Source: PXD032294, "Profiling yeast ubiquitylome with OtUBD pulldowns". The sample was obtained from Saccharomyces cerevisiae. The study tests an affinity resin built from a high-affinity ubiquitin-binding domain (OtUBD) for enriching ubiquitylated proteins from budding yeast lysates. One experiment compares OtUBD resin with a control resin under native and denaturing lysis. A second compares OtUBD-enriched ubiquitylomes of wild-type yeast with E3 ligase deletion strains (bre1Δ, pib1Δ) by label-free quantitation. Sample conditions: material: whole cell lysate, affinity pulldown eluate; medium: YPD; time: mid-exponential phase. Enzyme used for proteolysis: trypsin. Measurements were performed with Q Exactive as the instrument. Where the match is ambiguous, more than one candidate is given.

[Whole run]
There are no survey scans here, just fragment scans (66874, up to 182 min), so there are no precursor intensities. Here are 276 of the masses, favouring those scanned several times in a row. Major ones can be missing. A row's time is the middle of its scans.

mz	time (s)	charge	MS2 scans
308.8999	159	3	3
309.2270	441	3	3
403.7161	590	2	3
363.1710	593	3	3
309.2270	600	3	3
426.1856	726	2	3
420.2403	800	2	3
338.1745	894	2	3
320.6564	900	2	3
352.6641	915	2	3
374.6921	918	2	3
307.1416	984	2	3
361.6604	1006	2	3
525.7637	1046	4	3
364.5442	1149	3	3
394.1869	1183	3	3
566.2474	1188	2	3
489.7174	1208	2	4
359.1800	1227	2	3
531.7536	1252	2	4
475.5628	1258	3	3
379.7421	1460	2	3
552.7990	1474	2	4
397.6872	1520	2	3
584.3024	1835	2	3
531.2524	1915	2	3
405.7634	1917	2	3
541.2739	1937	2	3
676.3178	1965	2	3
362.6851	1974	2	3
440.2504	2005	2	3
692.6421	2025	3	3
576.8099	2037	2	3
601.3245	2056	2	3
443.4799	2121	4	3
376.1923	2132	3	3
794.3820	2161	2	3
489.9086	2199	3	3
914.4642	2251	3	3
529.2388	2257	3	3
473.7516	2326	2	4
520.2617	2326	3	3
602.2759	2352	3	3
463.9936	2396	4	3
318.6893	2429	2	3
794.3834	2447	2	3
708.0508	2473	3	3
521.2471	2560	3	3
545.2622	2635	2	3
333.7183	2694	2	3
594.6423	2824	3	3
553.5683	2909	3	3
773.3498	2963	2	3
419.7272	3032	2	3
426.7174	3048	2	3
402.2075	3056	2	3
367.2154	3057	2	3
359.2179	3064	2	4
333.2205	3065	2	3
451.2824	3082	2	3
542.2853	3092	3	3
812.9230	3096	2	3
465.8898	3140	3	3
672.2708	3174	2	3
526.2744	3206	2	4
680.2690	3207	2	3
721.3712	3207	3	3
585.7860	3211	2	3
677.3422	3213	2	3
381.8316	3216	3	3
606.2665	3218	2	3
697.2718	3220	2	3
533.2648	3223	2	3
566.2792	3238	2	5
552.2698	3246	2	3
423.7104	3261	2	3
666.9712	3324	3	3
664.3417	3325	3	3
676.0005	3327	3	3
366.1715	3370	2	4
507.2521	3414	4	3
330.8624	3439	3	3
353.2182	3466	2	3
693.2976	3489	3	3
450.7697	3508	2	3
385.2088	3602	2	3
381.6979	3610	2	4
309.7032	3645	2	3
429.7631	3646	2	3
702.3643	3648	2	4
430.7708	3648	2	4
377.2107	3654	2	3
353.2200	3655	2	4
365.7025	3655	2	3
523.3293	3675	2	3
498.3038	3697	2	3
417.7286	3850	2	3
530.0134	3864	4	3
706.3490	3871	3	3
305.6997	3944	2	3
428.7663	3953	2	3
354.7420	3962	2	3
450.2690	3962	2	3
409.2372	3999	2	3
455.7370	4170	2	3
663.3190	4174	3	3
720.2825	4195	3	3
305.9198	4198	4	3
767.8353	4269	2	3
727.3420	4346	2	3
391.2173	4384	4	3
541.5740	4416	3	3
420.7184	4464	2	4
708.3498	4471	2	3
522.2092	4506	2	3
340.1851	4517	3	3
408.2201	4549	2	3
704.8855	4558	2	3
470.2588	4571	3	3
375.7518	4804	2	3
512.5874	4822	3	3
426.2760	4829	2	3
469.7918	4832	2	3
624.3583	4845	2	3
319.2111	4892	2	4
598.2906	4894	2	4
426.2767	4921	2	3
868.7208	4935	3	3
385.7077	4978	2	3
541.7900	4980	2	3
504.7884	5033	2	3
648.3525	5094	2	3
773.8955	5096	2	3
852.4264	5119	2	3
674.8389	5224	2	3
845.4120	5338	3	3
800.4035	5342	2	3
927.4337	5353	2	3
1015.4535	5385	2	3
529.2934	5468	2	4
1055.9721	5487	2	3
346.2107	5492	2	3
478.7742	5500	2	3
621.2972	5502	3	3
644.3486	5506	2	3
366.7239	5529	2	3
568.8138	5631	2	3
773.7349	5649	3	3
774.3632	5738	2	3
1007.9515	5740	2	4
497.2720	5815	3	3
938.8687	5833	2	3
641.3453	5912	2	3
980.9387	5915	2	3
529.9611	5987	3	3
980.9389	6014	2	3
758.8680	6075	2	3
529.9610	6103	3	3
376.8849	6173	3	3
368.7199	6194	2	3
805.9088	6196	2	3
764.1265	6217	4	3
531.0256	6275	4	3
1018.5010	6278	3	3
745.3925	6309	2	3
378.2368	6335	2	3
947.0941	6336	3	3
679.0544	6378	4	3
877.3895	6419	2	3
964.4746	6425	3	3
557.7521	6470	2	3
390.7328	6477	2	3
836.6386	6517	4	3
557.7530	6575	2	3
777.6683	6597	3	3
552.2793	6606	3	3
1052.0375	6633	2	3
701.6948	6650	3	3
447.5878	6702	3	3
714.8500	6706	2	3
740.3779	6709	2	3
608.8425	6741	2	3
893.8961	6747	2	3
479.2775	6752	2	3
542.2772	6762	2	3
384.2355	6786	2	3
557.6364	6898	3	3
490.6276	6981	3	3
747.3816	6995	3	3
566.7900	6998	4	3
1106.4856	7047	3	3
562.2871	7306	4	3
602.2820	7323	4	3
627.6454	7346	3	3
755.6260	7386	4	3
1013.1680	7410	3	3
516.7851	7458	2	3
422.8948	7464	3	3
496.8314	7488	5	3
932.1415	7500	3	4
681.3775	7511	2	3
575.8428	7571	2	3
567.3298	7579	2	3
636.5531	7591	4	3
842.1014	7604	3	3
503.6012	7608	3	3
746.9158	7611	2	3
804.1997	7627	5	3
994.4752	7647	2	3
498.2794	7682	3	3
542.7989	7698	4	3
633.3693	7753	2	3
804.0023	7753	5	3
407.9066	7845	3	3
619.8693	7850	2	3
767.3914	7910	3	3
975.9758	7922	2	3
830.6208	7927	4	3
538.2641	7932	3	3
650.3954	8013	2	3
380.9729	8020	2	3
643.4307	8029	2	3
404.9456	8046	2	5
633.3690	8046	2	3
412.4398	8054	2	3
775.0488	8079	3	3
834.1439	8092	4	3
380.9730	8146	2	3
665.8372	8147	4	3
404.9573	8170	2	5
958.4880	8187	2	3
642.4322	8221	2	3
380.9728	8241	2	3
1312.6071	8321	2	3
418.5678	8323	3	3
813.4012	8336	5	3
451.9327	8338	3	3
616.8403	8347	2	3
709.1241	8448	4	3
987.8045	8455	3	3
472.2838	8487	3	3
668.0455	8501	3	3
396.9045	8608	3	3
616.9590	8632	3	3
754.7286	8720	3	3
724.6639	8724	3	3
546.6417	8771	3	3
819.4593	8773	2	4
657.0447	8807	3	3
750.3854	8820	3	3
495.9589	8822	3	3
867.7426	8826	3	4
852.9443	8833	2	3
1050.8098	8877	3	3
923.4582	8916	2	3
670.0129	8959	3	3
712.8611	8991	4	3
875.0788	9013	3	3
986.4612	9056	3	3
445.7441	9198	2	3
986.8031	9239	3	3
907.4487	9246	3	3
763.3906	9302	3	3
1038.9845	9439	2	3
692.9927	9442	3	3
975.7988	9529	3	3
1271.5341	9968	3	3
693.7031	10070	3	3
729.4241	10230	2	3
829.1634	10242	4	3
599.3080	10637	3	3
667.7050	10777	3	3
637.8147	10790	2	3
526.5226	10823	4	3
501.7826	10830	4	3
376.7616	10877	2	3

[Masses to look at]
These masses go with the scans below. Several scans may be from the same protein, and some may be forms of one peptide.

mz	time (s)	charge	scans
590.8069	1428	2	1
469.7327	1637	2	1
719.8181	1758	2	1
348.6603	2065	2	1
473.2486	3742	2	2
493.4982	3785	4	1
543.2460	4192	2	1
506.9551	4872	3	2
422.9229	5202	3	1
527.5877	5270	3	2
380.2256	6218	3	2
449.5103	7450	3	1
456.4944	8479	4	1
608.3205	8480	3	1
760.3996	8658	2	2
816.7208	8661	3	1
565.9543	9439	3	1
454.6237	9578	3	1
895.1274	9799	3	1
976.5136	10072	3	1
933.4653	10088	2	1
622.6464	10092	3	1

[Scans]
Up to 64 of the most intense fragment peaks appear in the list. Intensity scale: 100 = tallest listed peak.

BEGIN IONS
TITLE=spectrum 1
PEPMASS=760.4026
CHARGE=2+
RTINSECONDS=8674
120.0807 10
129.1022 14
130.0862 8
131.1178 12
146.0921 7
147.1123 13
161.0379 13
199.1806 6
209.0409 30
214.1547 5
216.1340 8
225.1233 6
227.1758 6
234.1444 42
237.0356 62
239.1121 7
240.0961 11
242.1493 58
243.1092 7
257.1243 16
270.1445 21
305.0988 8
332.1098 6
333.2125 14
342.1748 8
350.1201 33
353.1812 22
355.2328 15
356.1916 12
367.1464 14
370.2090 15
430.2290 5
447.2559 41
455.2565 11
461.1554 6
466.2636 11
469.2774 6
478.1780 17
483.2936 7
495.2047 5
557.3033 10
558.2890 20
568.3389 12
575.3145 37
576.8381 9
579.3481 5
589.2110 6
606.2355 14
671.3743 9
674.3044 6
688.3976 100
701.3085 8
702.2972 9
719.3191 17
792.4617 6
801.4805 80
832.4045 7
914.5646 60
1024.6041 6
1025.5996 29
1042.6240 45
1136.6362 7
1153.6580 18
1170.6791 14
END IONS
Peak labels: 688.3976: y6 | 801.4805: y7 | 237.0356: b2 | 914.5646: y8 | 242.1493: internal LQ | 1042.6240: y9 | 234.1444: y2 | 447.2559: y4 | 575.3145: y5 | 350.1201: b3 | 209.0409: a2 | 1025.5996: y9-NH3 | 558.2890: y5-NH3 | 1153.6580: y10-NH3 | 478.1780: b4 | 719.3191: b6 | 257.1243: internal QQ | 370.2090: internal LQQ | 355.2328: internal QLI | 1170.6791: y10 | 333.2125: y3 | 129.1022: y1-H2O | 606.2355: b5 | 147.1123: y1 | 356.1916: internal LQN | 557.3033: y5-H2O | 576.8381: y10-H2O^2 | 702.2972: b6-NH3 | 671.3743: y6-NH3 | 130.0862: y1-NH3 | 701.3085: b6-H2O | 216.1340: y2-H2O | 342.1748: internal QNV | 832.4045: b7 | 243.1092: internal QN | 483.2936: internal LQQL | 227.1758: internal LI | 461.1554: b4-NH3 | 199.1806: internal LI-CO | 469.2774: internal ILQN | 589.2110: b5-NH3 | 1024.6041: y9-H2O | 332.1098: b3-H2O | 214.1547: internal LQ-CO | 430.2290: y4-NH3
Call: SC[Methylthio]LQQLILQNVSK
Posterior probability: 99%
Also possible: none close
Protein: ADP-ribosylation factor guanine nucleotide-exchange factor SEC7 (SEC7, P11075)

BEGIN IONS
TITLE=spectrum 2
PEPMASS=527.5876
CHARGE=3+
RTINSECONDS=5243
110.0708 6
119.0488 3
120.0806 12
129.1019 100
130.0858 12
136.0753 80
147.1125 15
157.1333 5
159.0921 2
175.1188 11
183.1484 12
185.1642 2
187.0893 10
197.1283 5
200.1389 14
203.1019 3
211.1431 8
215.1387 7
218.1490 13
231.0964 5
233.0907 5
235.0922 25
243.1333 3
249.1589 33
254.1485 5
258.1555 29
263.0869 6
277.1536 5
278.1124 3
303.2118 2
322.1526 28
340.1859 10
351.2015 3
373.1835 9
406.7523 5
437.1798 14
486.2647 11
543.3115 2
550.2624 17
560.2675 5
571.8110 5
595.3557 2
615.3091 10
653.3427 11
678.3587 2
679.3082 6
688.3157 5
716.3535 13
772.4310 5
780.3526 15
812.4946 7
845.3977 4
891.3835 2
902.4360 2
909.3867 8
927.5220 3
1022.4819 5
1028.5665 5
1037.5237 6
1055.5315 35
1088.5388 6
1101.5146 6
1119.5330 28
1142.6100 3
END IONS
Peak labels: 1055.5315: y9-CH4SO | 258.1555: y2-CH4SO | 1119.5330: y9 | 322.1526: y2 | 235.0922: a2 | 550.2624: y4 | 780.3526: y6 | 437.1798: y3 | 716.3535: y6-CH4SO | 175.1188: y1 | 486.2647: y4-CH4SO | 615.3091: y10-H2O^2 | 340.1859: internal PLE | 373.1835: y3-CH4SO | 909.3867: y7 | 263.0869: b2 | 1101.5146: y9-H2O | 679.3082: y5 | 560.2675: y9^2 | 1022.4819: y8 | 845.3977: y7-CH4SO | 891.3835: y7-H2O | 902.4360: b8
Call: IC[Methylthio]AKPLETELDM[Oxidation]R
Posterior probability: 99%
Also possible: none close
Protein: ADP-ribosylation factor guanine nucleotide-exchange factor SEC7 (SEC7, P11075)

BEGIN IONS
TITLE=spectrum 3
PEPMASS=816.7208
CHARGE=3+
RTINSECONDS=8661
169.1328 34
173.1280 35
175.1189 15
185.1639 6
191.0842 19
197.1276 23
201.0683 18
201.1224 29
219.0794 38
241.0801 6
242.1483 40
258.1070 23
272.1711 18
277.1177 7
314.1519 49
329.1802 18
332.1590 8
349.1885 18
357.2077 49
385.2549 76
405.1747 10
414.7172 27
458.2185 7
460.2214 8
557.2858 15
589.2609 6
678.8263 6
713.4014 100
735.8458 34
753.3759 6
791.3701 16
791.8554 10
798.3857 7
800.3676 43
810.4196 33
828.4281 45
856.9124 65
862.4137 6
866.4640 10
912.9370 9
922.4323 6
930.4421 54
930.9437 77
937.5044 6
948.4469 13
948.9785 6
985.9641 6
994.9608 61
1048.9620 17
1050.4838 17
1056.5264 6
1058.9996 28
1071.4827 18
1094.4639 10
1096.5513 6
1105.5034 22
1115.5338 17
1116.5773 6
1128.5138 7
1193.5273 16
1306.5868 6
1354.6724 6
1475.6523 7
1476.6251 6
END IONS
Peak labels: 713.4014: y6 | 930.9437: y16^2 M+1 | 385.2549: y3 | 856.9124: y15^2 | 994.9608: y17^2 | 930.4421: y16^2 | 314.1519: b3-H2O | 357.2077: y6^2 | 828.4281: y7 | 800.3676: y14^2 | 242.1483: internal LQ | 219.0794: b2 | 173.1280: internal SL-CO | 735.8458: y13^2 | 810.4196: y7-H2O | 201.1224: internal SL | 1058.9996: y18^2 | 414.7172: y7^2 | 258.1070: internal QE | 191.0842: a2 | 329.1802: internal SLQ | 272.1711: y2 | 201.0683: b2-H2O | 1115.5338: y19^2 | 1050.4838: y18-NH3^2 | 791.3701: y14-H2O^2 | 557.2858: y10^2 | 175.1189: y1 | 791.8554: y14-NH3^2 | 405.1747: internal QEF | 460.2214: b4 | 332.1590: b3 | 277.1177: internal EF | 1128.5138: b20-H2O^2 | 985.9641: y17-H2O^2 | 678.8263: y12^2 | 589.2609: b5 | 1056.5264: y9 | 1096.5513: y10-NH3
Call: MSLQEFLENNEGIDN[Deamidated]GRDLPR
Posterior probability: 99%
Also possible: none close
Protein: ADP-ribosylation factor guanine nucleotide-exchange factor SEC7 (SEC7, P11075)

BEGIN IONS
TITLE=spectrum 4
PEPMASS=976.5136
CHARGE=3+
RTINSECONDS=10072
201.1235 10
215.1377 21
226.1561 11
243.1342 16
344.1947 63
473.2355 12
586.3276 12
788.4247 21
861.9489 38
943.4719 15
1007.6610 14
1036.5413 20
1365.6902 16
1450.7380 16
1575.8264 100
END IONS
Peak labels: 1575.8264: y14 | 344.1947: internal PVF | 861.9489: y15^2 | 788.4247: y14^2 | 215.1377: a2 | 1036.5413: y9 | 1365.6902: y12 | 243.1342: b2 | 943.4719: y16^2 | 586.3276: b5 | 201.1235: internal IS
Call: EIPVFLTEIYFPISELTTSTSQQKR
Posterior probability: 90%
Also possible: none close
Protein: ADP-ribosylation factor guanine nucleotide-exchange factor SEC7 (SEC7, P11075)

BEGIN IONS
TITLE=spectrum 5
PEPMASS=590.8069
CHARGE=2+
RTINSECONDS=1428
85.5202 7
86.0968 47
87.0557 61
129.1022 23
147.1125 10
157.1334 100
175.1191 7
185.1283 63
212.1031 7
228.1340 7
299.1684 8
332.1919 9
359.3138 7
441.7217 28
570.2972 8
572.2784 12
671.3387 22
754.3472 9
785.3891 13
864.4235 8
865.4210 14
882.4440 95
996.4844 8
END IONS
Peak labels: 157.1334: a2 | 882.4440: y8 | 185.1283: b2 | 87.0557: immonium N | 86.0968: immonium L/I | 441.7217: y8^2 | 129.1022: y1-H2O | 671.3387: y6 | 865.4210: y8-NH3 | 785.3891: y7 | 147.1125: y1 | 332.1919: y3 | 864.4235: y8-H2O | 570.2972: y5 | 299.1684: b3 | 996.4844: y9 | 228.1340: internal LN | 212.1031: internal NP
Call: ALNPNTHTANK
Posterior probability: 99%
Also possible: none close
Protein: ADP-ribosylation factor guanine nucleotide-exchange factor SEC7 (SEC7, P11075)

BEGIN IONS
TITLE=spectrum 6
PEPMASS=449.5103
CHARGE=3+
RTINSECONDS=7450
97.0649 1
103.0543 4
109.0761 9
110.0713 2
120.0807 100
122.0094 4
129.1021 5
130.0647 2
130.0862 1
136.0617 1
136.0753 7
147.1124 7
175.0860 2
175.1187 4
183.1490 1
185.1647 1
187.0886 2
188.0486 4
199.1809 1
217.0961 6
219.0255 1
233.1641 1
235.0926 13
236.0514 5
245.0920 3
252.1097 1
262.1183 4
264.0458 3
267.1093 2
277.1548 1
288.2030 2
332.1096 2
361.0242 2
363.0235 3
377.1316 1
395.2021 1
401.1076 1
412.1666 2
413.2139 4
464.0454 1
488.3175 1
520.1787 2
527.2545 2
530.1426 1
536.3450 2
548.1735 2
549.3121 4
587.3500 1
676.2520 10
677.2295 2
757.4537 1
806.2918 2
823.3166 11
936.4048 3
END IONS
Peak labels: 120.0807: immonium F | 823.3166: y6 | 676.2520: y5 | 147.1124: y1 | 129.1021: y1-H2O | 236.0514: internal NC[Methylthio]-CO | 262.1183: b2 | 413.2139: y3 | 264.0458: internal NC[Methylthio] | 245.0920: b2-NH3 | 936.4048: y7 | 527.2545: y4 | 548.1735: internal FC[Methylthio]NH | 110.0713: immonium H | 412.1666: y6^2 | 806.2918: y6-NH3 | 267.1093: internal HE | 252.1097: internal NH | 130.0862: y1-NH3 | 377.1316: internal NC[Methylthio]L | 395.2021: y3-H2O | 401.1076: internal C[Methylthio]NH
Call: FNC[Methylthio]LFC[Methylthio]NHEK
Posterior probability: 99%
Also possible: none close
Protein: Transcription elongation factor 1 (ELF1, P36053)

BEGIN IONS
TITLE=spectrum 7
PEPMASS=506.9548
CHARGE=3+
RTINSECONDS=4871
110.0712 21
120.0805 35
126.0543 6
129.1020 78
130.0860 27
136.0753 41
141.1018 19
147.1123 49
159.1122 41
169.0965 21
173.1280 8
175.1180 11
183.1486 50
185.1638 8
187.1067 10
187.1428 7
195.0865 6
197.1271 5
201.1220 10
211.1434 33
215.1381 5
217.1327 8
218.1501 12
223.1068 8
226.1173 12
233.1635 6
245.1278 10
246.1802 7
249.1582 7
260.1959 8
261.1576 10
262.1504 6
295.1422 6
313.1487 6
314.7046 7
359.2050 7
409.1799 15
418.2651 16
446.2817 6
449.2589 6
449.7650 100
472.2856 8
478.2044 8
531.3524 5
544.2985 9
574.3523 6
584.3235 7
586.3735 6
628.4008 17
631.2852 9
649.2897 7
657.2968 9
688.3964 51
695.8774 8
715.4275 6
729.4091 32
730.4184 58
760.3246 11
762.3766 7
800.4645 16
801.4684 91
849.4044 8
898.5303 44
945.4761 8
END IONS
Peak labels: 129.1020: y1-H2O | 147.1123: y1 | 120.0805: immonium F | 130.0860: y1-NH3 | 169.0965: b2-NH3 | 628.4008: y6 | 418.2651: y4 | 218.1501: y2 | 201.1220: y2-NH3 | 695.8774: y13^2 | 945.4761: y9 | 314.7046: y6^2 | 446.2817: b4 | 715.4275: y7 | 531.3524: y5
Call: KGFLKDDSPISIAK
Posterior probability: 99%
Also possible: none close
Protein: ADP-ribosylation factor guanine nucleotide-exchange factor SEC7 (SEC7, P11075)

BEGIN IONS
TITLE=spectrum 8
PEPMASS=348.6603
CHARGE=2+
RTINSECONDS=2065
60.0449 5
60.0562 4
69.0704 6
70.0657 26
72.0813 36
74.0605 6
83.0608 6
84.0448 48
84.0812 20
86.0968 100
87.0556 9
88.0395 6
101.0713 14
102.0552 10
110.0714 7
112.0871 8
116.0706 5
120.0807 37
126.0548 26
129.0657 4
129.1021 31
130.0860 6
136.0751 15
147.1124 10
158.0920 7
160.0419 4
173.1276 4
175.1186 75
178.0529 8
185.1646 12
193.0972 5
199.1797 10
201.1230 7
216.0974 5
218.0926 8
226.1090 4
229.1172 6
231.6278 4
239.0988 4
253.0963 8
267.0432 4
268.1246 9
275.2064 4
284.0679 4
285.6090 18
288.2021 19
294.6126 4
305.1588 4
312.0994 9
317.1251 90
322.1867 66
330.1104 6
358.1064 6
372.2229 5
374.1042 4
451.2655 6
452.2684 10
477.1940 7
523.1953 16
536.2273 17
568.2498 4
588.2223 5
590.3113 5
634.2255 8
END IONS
Peak labels: no assignments
Call: no peptide assigned

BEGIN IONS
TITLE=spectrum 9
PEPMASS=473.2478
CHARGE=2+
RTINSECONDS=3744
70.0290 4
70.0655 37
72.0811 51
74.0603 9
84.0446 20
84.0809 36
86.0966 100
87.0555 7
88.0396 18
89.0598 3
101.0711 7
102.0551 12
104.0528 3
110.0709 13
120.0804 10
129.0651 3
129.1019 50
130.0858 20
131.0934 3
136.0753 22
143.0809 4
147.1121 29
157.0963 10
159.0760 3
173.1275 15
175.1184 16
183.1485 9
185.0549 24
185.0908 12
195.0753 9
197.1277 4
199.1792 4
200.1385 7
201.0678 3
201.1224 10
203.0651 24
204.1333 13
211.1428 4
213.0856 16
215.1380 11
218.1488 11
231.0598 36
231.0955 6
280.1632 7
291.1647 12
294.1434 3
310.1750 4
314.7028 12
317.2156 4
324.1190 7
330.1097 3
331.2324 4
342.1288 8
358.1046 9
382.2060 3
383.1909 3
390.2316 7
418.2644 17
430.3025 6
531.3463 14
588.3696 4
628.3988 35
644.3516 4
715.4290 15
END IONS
Relative to scan 7, the neutral mass is about 573.36 Da lighter. Shared peaks include scan 7's y1, y2, y4, y5, y6, y6^2 and y7.
Peak labels: 86.0966: immonium L/I | 129.1019: y1-H2O | 70.0655: immonium P | 84.0809: immonium K-NH3 | 231.0598: b2 | 628.3988: y6 | 147.1121: y1 | 203.0651: a2 | 130.0858: y1-NH3 | 88.0396: a1 | 418.2644: y4 | 715.4290: y7 | 531.3463: y5 | 314.7028: y6^2 | 185.0908: internal SP | 218.1488: y2 | 201.1224: y2-NH3 | 157.0963: internal SP-CO | 183.1485: internal PI-CO | 200.1385: y2-H2O | 331.2324: y3 | 211.1428: internal PI
Call: DDSPISIAK
Posterior probability: 99%
Also possible: none close
Protein: ADP-ribosylation factor guanine nucleotide-exchange factor SEC7 (SEC7, P11075)

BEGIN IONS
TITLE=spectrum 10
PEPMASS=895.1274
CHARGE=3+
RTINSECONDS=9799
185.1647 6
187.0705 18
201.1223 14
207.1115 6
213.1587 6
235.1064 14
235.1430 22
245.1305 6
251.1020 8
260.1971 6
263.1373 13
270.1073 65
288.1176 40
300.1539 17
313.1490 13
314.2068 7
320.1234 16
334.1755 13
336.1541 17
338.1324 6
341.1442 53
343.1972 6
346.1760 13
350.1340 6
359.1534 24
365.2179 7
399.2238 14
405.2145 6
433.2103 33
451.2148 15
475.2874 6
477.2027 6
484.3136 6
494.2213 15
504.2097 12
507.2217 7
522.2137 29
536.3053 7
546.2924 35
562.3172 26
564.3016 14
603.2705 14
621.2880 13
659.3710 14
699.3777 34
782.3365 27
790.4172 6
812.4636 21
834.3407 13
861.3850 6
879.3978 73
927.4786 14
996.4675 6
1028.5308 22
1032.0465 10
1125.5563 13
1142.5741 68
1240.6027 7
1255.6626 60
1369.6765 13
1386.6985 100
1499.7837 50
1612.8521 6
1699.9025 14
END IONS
Peak labels: 1386.6985: y12 | 1142.5741: y10 | 270.1073: b3-H2O | 1255.6626: y11 | 341.1442: b4-H2O | 1499.7837: y13 | 288.1176: b3 | 699.3777: y6 | 522.2137: b5 | 562.3172: y5 | 359.1534: b4 | 1028.5308: y9 | 235.1430: internal YV-CO | 812.4636: y7 | 187.0705: b2 | 336.1541: internal TAY | 320.1234: internal SYS-H2O | 451.2148: internal LSYS | 494.2213: a5 | 603.2705: b6-H2O | 927.4786: y8 | 201.1223: internal LS | 235.1064: internal AY | 1699.9025: y15 | 263.1373: internal YV | 1369.6765: y12-NH3 | 1125.5563: y10-NH3 | 334.1755: internal AYV | 621.2880: b6 | 504.2097: b5-H2O | 1032.0465: y18^2 | 251.1020: internal SY | 314.2068: internal SLI | 185.1647: internal VL-CO | 213.1587: internal VL | 475.2874: y4 | 338.1324: internal SYS | 1612.8521: y14 | 207.1115: internal AY-CO | 245.1305: internal IM | 260.1971: y2
Call: ADTAYVLSYSLIMLNTDLHSSQIK
Posterior probability: 99%
Also possible: none close
Protein: ADP-ribosylation factor guanine nucleotide-exchange factor SEC7 (SEC7, P11075)

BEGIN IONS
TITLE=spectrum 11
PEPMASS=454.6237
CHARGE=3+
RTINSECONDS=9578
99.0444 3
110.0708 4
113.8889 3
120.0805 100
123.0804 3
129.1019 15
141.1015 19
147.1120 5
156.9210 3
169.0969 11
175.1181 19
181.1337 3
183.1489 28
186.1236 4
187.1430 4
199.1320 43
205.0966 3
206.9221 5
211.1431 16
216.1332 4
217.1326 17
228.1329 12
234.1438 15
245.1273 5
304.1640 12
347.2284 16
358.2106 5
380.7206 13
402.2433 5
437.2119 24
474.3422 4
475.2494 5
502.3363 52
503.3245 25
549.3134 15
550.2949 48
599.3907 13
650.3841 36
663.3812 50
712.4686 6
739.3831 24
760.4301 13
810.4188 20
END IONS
Peak labels: 120.0805: immonium F | 502.3363: b4 | 650.3841: y6 | 347.2284: y3 | 234.1438: y2 | 129.1019: y1-H2O | 599.3907: b5 | 304.1640: internal FGV | 712.4686: b6 | 358.2106: internal LFP | 147.1120: y1 | 216.1332: y2-H2O | 474.3422: a4
Call: KLLFPIFGVLSK
Posterior probability: 99%
Also possible: none close
Protein: ADP-ribosylation factor guanine nucleotide-exchange factor SEC7 (SEC7, P11075)

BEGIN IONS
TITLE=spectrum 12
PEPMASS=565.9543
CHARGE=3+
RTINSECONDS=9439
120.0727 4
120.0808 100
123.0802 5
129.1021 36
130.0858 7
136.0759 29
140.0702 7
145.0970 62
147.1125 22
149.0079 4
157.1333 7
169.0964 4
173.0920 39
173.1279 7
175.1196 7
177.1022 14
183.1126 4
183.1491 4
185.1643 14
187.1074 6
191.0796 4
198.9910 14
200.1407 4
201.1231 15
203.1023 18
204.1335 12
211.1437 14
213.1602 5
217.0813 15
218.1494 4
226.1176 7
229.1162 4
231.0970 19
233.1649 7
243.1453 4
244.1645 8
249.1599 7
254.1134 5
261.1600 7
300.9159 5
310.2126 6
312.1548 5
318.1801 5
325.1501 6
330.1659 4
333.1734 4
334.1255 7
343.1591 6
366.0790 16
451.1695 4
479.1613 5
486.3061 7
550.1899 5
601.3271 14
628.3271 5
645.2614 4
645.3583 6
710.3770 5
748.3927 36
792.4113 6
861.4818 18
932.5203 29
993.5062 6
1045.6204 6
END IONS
Peak labels: 120.0808: immonium F | 145.0970: a2 | 173.0920: b2 | 748.3927: y6 | 129.1021: y1-H2O | 932.5203: y8 | 147.1125: y1 | 861.4818: y7 | 366.0790: internal SEC[Methylthio] | 217.0813: internal SE | 201.1231: internal LS | 601.3271: y5 | 244.1645: y2 | 261.1600: internal IF | 486.3061: y4 | 173.1279: internal LS-CO | 334.1255: internal C[Methylthio]IA | 130.0858: y1-NH3 | 233.1649: internal IF-CO | 1045.6204: y9 | 479.1613: internal LSEC[Methylthio] | 312.1548: internal LSE-H2O | 330.1659: internal LSE | 183.1126: internal LS-H2O | 243.1453: internal NK
Call: TALSEC[Methylthio]IAIFN[Deamidated]NKPK
Posterior probability: 90%
Also possible: TALSEC[Methylthio]IAIFNN[Deamidated]KPK 5%
Protein: ADP-ribosylation factor guanine nucleotide-exchange factor SEC7 (SEC7, P11075)

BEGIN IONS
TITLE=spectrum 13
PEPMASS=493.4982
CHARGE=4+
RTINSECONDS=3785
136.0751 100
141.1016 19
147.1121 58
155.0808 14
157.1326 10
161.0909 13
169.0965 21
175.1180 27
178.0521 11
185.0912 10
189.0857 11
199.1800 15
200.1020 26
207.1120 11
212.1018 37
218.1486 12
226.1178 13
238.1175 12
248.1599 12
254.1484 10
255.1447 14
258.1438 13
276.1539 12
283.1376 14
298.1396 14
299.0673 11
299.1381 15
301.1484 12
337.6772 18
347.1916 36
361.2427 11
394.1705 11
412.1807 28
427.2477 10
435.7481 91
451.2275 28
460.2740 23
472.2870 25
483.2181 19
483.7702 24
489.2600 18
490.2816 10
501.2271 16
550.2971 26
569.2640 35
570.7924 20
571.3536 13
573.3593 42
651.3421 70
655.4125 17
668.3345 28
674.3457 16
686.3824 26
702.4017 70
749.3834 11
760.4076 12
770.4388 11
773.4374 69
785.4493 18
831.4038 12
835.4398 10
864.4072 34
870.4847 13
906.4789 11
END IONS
Peak labels: 136.0751: immonium Y | 147.1121: y1 | 212.1018: internal GGP | 569.2640: b6 | 668.3345: b7 | 570.7924: y10^2 | 489.2600: y9^2 | 283.1376: b3-NH3 | 226.1178: b2-NH3 | 831.4038: b8 | 906.4789: y8 | 835.4398: y7
Call: NKGGPDVYYAASHVEHVK
Posterior probability: 90%
Also possible: none close
Protein: ADP-ribosylation factor guanine nucleotide-exchange factor SEC7 (SEC7, P11075)

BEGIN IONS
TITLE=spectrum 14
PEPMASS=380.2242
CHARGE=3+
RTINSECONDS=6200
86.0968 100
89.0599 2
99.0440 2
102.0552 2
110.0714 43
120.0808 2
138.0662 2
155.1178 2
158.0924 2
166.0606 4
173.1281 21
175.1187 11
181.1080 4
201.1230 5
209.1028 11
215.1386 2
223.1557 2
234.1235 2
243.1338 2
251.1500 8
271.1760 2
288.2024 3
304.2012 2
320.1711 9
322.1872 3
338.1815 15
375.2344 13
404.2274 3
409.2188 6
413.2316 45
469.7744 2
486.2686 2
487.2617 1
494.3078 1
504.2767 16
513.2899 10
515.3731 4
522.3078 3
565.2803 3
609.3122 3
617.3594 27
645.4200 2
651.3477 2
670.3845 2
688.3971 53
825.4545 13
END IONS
Peak labels: 86.0968: immonium L/I | 688.3971: y6 | 413.2316: y7^2 | 110.0714: immonium H | 617.3594: y5 | 173.1281: a2 | 504.2767: y4 | 338.1815: internal SLH | 375.2344: y3 | 825.4545: y7 | 209.1028: internal HA | 175.1187: y1 | 513.2899: y9^2 | 320.1711: internal SLH-H2O | 251.1500: internal LH | 409.2188: internal SLHA | 201.1230: b2 | 181.1080: internal HA-CO | 522.3078: b5 | 404.2274: y7-H2O^2 | 288.2024: y2 | 322.1872: internal LHA | 158.0924: y1-NH3 | 215.1386: internal LE-CO | 469.7744: y8^2 | 223.1557: internal LH-CO | 486.2686: y4-H2O | 271.1760: y2-NH3 | 243.1338: internal LE | 670.3845: y6-H2O | 102.0552: immonium E | 494.3078: a5
Call: LSLHALESLR
Posterior probability: 99%
Also possible: none close
Protein: ADP-ribosylation factor guanine nucleotide-exchange factor SEC7 (SEC7, P11075)

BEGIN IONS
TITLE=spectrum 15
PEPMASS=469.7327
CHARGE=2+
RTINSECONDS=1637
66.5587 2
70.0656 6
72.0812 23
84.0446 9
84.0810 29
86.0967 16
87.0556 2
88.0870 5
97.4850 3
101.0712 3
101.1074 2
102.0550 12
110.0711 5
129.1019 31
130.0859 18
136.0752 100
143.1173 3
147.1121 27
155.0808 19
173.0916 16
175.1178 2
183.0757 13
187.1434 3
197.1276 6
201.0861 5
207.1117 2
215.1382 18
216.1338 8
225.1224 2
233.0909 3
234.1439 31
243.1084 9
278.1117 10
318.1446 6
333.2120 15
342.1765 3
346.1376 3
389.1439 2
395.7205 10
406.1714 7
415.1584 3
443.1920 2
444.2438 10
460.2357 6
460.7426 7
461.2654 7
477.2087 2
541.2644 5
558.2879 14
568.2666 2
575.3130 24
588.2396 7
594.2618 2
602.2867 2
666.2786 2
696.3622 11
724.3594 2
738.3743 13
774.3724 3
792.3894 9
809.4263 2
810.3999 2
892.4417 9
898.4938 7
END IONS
Peak labels: 136.0752: immonium Y | 234.1439: y2 | 129.1019: y1-H2O | 84.0810: immonium K-NH3 | 147.1121: y1 | 575.3130: y5 | 72.0812: immonium V | 130.0859: y1-NH3 | 173.0916: a2 | 333.2120: y3 | 558.2879: y5-NH3 | 183.0757: b2-H2O | 738.3743: y6 | 102.0550: a1 | 444.2438: y4-NH3 | 278.1117: internal YN | 84.0446: immonium E-H2O | 243.1084: internal NQ | 792.3894: y7-NH3 | 216.1338: y2-H2O | 406.1714: internal YNQ | 461.2654: y4 | 588.2396: b5-H2O | 201.0861: b2 | 342.1765: internal NQV | 346.1376: b3-H2O | 101.0712: immonium Q | 87.0556: immonium N | 101.1074: immonium K | 477.2087: internal AYNQ
Call: EAYNQVSK
Posterior probability: 99%
Also possible: none close
Protein: ADP-ribosylation factor guanine nucleotide-exchange factor SEC7 (SEC7, P11075)

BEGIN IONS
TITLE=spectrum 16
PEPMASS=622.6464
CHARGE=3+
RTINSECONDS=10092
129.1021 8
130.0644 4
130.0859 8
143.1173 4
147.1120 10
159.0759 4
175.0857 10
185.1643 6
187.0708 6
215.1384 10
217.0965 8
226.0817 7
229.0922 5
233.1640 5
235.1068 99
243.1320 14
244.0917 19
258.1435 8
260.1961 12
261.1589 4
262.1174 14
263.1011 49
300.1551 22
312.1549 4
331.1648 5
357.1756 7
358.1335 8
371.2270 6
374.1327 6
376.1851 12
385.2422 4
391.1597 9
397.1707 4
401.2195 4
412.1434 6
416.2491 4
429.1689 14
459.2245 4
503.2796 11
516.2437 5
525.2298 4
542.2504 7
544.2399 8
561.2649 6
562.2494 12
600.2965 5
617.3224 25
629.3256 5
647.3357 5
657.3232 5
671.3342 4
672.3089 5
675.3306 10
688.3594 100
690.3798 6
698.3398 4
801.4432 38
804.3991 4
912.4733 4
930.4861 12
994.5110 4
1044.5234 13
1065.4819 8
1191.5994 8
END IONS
Peak labels: 688.3594: y6 | 235.1068: a2 | 263.1011: b2 | 801.4432: y7 | 617.3224: y5 | 300.1551: internal LEG | 244.0917: internal NE | 262.1174: internal FN | 429.1689: internal ANNE | 243.1320: internal LE | 1044.5234: y9 | 930.4861: y8 | 260.1961: y2 | 562.2494: b5 | 376.1851: b3 | 503.2796: y4 | 675.3306: b6 | 215.1384: internal LE-CO | 147.1120: y1 | 391.1597: internal FNE | 130.0859: y1-NH3 | 1065.4819: b9 | 129.1021: y1-H2O | 544.2399: b5-H2O | 1191.5994: y10 | 358.1335: internal NNE | 226.0817: internal NE-H2O | 357.1756: internal NEI | 187.0708: internal EG | 371.2270: y3-H2O | 233.1640: internal FL-CO | 600.2965: y5-NH3 | 229.0922: internal NN | 657.3232: b6-H2O | 647.3357: a6 | 261.1589: internal FL | 159.0759: internal EG-CO | 671.3342: y6-NH3 | 912.4733: y8-H2O
Call: DFLEGLFNEIANNEIK
Posterior probability: 99%
Also possible: none close
Protein: ADP-ribosylation factor guanine nucleotide-exchange factor SEC7 (SEC7, P11075)

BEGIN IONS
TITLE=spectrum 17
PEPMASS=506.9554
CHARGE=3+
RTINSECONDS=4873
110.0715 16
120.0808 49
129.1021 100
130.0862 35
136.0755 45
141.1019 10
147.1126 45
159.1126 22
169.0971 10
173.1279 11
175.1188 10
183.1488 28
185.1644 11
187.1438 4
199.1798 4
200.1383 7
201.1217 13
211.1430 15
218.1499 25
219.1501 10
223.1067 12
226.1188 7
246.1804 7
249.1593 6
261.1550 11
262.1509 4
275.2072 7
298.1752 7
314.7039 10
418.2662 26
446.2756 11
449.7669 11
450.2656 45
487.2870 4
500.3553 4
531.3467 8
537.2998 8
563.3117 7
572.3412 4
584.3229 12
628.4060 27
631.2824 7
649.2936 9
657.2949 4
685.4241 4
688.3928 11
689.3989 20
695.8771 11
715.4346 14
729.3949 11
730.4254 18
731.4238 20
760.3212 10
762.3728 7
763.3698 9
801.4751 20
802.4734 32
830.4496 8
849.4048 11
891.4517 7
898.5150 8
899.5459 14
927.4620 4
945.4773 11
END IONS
The same precursor as scan 7 and at about the same time. The peaks in common include that scan's y2, y4, y5, y6, y6^2, y7, y9 and y13^2.
Peak labels: 129.1021: y1-H2O | 120.0808: immonium F | 147.1126: y1 | 130.0862: y1-NH3 | 628.4060: y6 | 418.2662: y4 | 218.1499: y2 | 689.3989: b6 | 715.4346: y7 | 201.1217: y2-NH3 | 446.2756: b4 | 695.8771: y13^2 | 945.4773: y9 | 314.7039: y6^2 | 169.0971: b2-NH3 | 830.4496: y8 | 537.2998: y10^2 | 531.3467: y5 | 200.1383: y2-H2O | 891.4517: b8 | 298.1752: internal SPI | 927.4620: y9-H2O
Call: KGFLKDDSPISIAK
Posterior probability: 99%
Also possible: none close
Protein: ADP-ribosylation factor guanine nucleotide-exchange factor SEC7 (SEC7, P11075)

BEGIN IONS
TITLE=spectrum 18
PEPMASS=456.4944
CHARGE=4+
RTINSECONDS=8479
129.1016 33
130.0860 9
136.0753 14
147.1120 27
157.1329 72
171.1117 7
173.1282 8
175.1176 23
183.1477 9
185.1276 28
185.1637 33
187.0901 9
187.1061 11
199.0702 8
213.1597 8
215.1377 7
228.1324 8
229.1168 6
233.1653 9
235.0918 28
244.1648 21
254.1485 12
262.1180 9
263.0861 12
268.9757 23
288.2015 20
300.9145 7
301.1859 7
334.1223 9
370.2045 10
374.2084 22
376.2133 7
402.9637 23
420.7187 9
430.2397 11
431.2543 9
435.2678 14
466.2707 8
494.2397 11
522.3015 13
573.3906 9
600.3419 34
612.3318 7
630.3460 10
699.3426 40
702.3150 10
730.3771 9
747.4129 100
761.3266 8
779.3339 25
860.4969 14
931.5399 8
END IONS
Peak labels: 747.4129: y6 | 600.3419: y5 | 129.1016: y1-H2O | 147.1120: y1 | 779.3339: b7 | 374.2084: y6^2 | 244.1648: y2 | 860.4969: y7 | 630.3460: b6 | 730.3771: y6-NH3 | 130.0860: y1-NH3 | 334.1223: internal C[Methylthio]IA | 466.2707: y8^2 | 931.5399: y8 | 761.3266: b7-H2O | 612.3318: b6-H2O | 301.1859: b3
Call: KTALSEC[Methylthio]IAIFNNKPK
Posterior probability: 99%
Also possible: none close
Protein: ADP-ribosylation factor guanine nucleotide-exchange factor SEC7 (SEC7, P11075)

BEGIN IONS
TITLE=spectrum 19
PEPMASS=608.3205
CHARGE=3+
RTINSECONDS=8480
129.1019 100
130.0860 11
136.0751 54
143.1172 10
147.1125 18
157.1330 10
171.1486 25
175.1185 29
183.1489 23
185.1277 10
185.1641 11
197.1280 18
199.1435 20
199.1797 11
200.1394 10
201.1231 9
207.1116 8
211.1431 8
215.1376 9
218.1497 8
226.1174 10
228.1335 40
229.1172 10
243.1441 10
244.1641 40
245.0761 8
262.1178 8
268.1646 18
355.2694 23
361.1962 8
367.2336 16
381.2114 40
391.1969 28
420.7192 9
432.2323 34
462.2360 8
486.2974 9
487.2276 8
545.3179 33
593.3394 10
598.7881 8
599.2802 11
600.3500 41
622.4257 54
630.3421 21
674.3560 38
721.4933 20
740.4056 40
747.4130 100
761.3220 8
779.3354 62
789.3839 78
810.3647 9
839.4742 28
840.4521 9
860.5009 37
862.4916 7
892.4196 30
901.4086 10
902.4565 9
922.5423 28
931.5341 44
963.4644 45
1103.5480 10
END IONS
The same neutral mass as scan 18, at another charge and at about the same time. Recurring here: that scan's b6, b7, y1, y2, y5, y6, y7 and y8.
Peak labels: 129.1019: y1-H2O | 747.4130: y6 | 779.3354: b7 | 963.4644: b9 | 931.5341: y8 | 600.3500: y5 | 244.1641: y2 | 860.5009: y7 | 892.4196: b8 | 630.3421: b6 | 147.1125: y1 | 130.0860: y1-NH3 | 486.2974: y4 | 761.3220: b7-H2O
Call: KTALSEC[Methylthio]IAIFNNKPK
Posterior probability: 99%
Also possible: none close
Protein: ADP-ribosylation factor guanine nucleotide-exchange factor SEC7 (SEC7, P11075)

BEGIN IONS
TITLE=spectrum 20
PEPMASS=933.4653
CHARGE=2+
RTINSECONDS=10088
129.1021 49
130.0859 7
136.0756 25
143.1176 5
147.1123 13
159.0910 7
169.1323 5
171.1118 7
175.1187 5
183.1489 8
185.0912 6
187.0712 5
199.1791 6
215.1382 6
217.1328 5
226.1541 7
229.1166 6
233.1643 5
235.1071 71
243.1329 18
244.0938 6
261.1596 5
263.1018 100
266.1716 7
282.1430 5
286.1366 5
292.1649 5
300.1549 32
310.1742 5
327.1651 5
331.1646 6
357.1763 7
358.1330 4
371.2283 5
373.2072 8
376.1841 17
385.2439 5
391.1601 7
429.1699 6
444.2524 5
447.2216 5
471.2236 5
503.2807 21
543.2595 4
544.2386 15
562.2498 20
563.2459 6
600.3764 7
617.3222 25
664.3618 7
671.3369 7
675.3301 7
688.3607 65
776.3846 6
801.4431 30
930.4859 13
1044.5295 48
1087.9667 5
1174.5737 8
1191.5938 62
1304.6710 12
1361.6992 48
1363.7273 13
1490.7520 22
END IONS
The same neutral mass as scan 16, at another charge and at about the same time. Recurring here: scan 16's y1, y4, y5, y6, y7, y8, y9 and y10.
Peak labels: 263.1018: b2 | 235.1071: a2 | 688.3607: y6 | 1191.5938: y10 | 129.1021: y1-H2O | 1044.5295: y9 | 1361.6992: y12 | 300.1549: internal LEG | 801.4431: y7 | 617.3222: y5 | 1490.7520: y13 | 503.2807: y4 | 562.2498: b5 | 243.1329: internal LE | 376.1841: b3 | 544.2386: b5-H2O | 930.4859: y8 | 147.1123: y1 | 1304.6710: y11 | 1174.5737: y10-NH3 | 671.3369: y6-NH3 | 675.3301: b6 | 130.0859: y1-NH3 | 391.1601: internal FNE | 171.1118: internal GL | 357.1763: internal NEI | 429.1699: internal ANNE | 215.1382: internal LE-CO | 244.0938: internal NE | 447.2216: internal FLEG | 143.1176: internal GL-CO | 187.0712: internal EG | 371.2283: y3-H2O | 233.1643: internal FL-CO | 282.1430: internal LEG-H2O | 261.1596: internal FL | 358.1330: internal NNE
Call: DFLEGLFNEIANNEIK
Posterior probability: 99%
Also possible: none close
Protein: ADP-ribosylation factor guanine nucleotide-exchange factor SEC7 (SEC7, P11075)

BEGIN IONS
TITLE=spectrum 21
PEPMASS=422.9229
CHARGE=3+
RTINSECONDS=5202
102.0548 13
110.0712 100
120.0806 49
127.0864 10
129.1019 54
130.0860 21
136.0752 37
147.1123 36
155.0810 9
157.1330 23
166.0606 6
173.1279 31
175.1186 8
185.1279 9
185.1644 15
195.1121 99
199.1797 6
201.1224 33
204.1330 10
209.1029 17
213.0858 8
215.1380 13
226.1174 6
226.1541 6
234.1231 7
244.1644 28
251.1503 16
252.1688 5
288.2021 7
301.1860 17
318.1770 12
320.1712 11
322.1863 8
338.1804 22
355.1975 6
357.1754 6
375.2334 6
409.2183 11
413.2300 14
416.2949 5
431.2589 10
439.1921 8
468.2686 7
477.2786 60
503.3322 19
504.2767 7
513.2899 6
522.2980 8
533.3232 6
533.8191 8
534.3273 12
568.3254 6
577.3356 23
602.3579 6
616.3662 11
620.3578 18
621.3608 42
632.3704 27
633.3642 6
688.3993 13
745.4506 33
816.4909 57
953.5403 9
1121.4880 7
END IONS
Against scan 14, the neutral mass is about 128.10 Da heavier. The peaks in common include that scan's b2 and b5. Moved by the same mass: that scan's y2 to 416.2949 (y3 here), y3 to 503.3322 (y4 here), y4 to 632.3704 (y5 here), y5 to 745.4506 (y6 here), y6 to 816.4909 (y7 here).
Peak labels: 110.0712: immonium H | 477.2786: y8^2 | 816.4909: y7 | 129.1019: y1-H2O | 147.1123: y1 | 745.4506: y6 | 201.1224: b2 | 173.1279: a2 | 632.3704: y5 | 157.1330: internal AL-CO | 577.3356: y10^2 | 338.1804: internal SLH | 130.0860: y1-NH3 | 503.3322: y4 | 209.1029: internal HA | 251.1503: internal LH | 102.0548: immonium E | 409.2183: internal SLHA | 320.1712: internal SLH-H2O | 185.1279: internal AL | 953.5403: y8 | 522.2980: b5 | 533.8191: y9^2 | 322.1863: internal LHA | 468.2686: y8-H2O^2 | 568.3254: y10-H2O^2 | 252.1688: y4^2 | 416.2949: y3
Call: LSLHALESLRK
Posterior probability: 99%
Also possible: none close
Protein: ADP-ribosylation factor guanine nucleotide-exchange factor SEC7 (SEC7, P11075)

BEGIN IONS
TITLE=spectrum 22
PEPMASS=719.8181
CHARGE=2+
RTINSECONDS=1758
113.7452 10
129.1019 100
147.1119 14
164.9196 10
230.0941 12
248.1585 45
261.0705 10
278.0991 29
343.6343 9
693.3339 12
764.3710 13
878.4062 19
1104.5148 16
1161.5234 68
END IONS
Peak labels: 129.1019: y1-H2O | 1161.5234: y12 | 248.1585: y2 | 278.0991: b2 | 878.4062: y9 | 1104.5148: y11 | 147.1119: y1 | 764.3710: y8 | 693.3339: y7 | 261.0705: b2-NH3
Call: C[Methylthio]KGPENAGSTAETK
Posterior probability: 99%
Also possible: none close
Protein: ADP-ribosylation factor guanine nucleotide-exchange factor SEC7 (SEC7, P11075)

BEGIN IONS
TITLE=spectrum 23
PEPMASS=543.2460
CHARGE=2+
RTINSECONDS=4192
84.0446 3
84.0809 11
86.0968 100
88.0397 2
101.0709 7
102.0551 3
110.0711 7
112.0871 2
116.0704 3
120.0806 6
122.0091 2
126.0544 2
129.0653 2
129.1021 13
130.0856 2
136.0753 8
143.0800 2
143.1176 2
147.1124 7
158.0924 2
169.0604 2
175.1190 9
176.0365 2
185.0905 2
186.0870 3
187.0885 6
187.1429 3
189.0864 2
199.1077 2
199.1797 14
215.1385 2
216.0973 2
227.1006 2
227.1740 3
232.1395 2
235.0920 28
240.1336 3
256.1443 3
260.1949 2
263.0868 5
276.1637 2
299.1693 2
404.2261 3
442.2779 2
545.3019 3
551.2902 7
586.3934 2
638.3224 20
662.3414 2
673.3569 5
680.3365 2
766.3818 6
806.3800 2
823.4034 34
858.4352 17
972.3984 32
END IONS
Peak labels: 86.0968: immonium L/I | 823.4034: y7 | 972.3984: y8 | 235.0920: a2 | 638.3224: y5 | 175.1190: y1 | 551.2902: y4 | 101.0709: immonium Q | 120.0806: immonium F | 766.3818: y6 | 263.0868: b2 | 84.0446: immonium Q-NH3 | 186.0870: internal GQ | 404.2261: y3 | 216.0973: internal QS | 158.0924: y1-NH3 | 806.3800: y7-NH3 | 112.0871: immonium R-NH3 | 276.1637: y2
Call: IC[Methylthio]GQSFQTR
Posterior probability: 99%
Also possible: none close
Protein: Transcription elongation factor 1 (ELF1, P36053)

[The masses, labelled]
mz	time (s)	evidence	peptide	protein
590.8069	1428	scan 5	ALNPNTHTANK	SEC7
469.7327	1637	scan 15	EAYNQVSK	SEC7
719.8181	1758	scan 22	C[Methylthio]KGPENAGSTAETK	SEC7
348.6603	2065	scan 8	unknown	-
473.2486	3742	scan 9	DDSPISIAK	SEC7
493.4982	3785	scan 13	NKGGPDVYYAASHVEHVK	SEC7
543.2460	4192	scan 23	IC[Methylthio]GQSFQTR	ELF1
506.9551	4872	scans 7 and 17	KGFLKDDSPISIAK	SEC7
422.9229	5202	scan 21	LSLHALESLRK	SEC7
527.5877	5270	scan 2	IC[Methylthio]AKPLETELDM[Oxidation]R	SEC7
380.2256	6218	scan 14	LSLHALESLR	SEC7
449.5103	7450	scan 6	FNC[Methylthio]LFC[Methylthio]NHEK	ELF1
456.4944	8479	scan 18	KTALSEC[Methylthio]IAIFNNKPK	SEC7
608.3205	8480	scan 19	KTALSEC[Methylthio]IAIFNNKPK	SEC7
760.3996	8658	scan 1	SC[Methylthio]LQQLILQNVSK	SEC7
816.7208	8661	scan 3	MSLQEFLENNEGIDN[Deamidated]GRDLPR	SEC7
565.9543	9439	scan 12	TALSEC[Methylthio]IAIFN[Deamidated]NKPK (site uncertain)	SEC7
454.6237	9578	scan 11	KLLFPIFGVLSK	SEC7
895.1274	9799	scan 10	ADTAYVLSYSLIMLNTDLHSSQIK	SEC7
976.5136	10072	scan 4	EIPVFLTEIYFPISELTTSTSQQKR	SEC7
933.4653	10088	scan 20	DFLEGLFNEIANNEIK	SEC7
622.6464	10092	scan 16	DFLEGLFNEIANNEIK	SEC7

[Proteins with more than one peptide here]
- Scans 1, 2, 3, 4, 5, 7, 9, 10, 11, 12, 13, 14, 15, 16, 17, 18, 19, 20, 21 and 22: 17 peptides of ADP-ribosylation factor guanine nucleotide-exchange factor SEC7 (SEC7, P11075). These scans cover residues 51-64, 510-522, 607-631, 754-764, 828-843, 852-865, 949-972, 975-1011, 1046-1053, 1069-1086, 1488-1498, 1584-1595 and 1662-1674 of its 2009 residues.
- Scans 6 and 23: 2 peptides of Transcription elongation factor 1 (ELF1, P36053). These scans cover residues 23-32 and 51-59 of its 145 residues.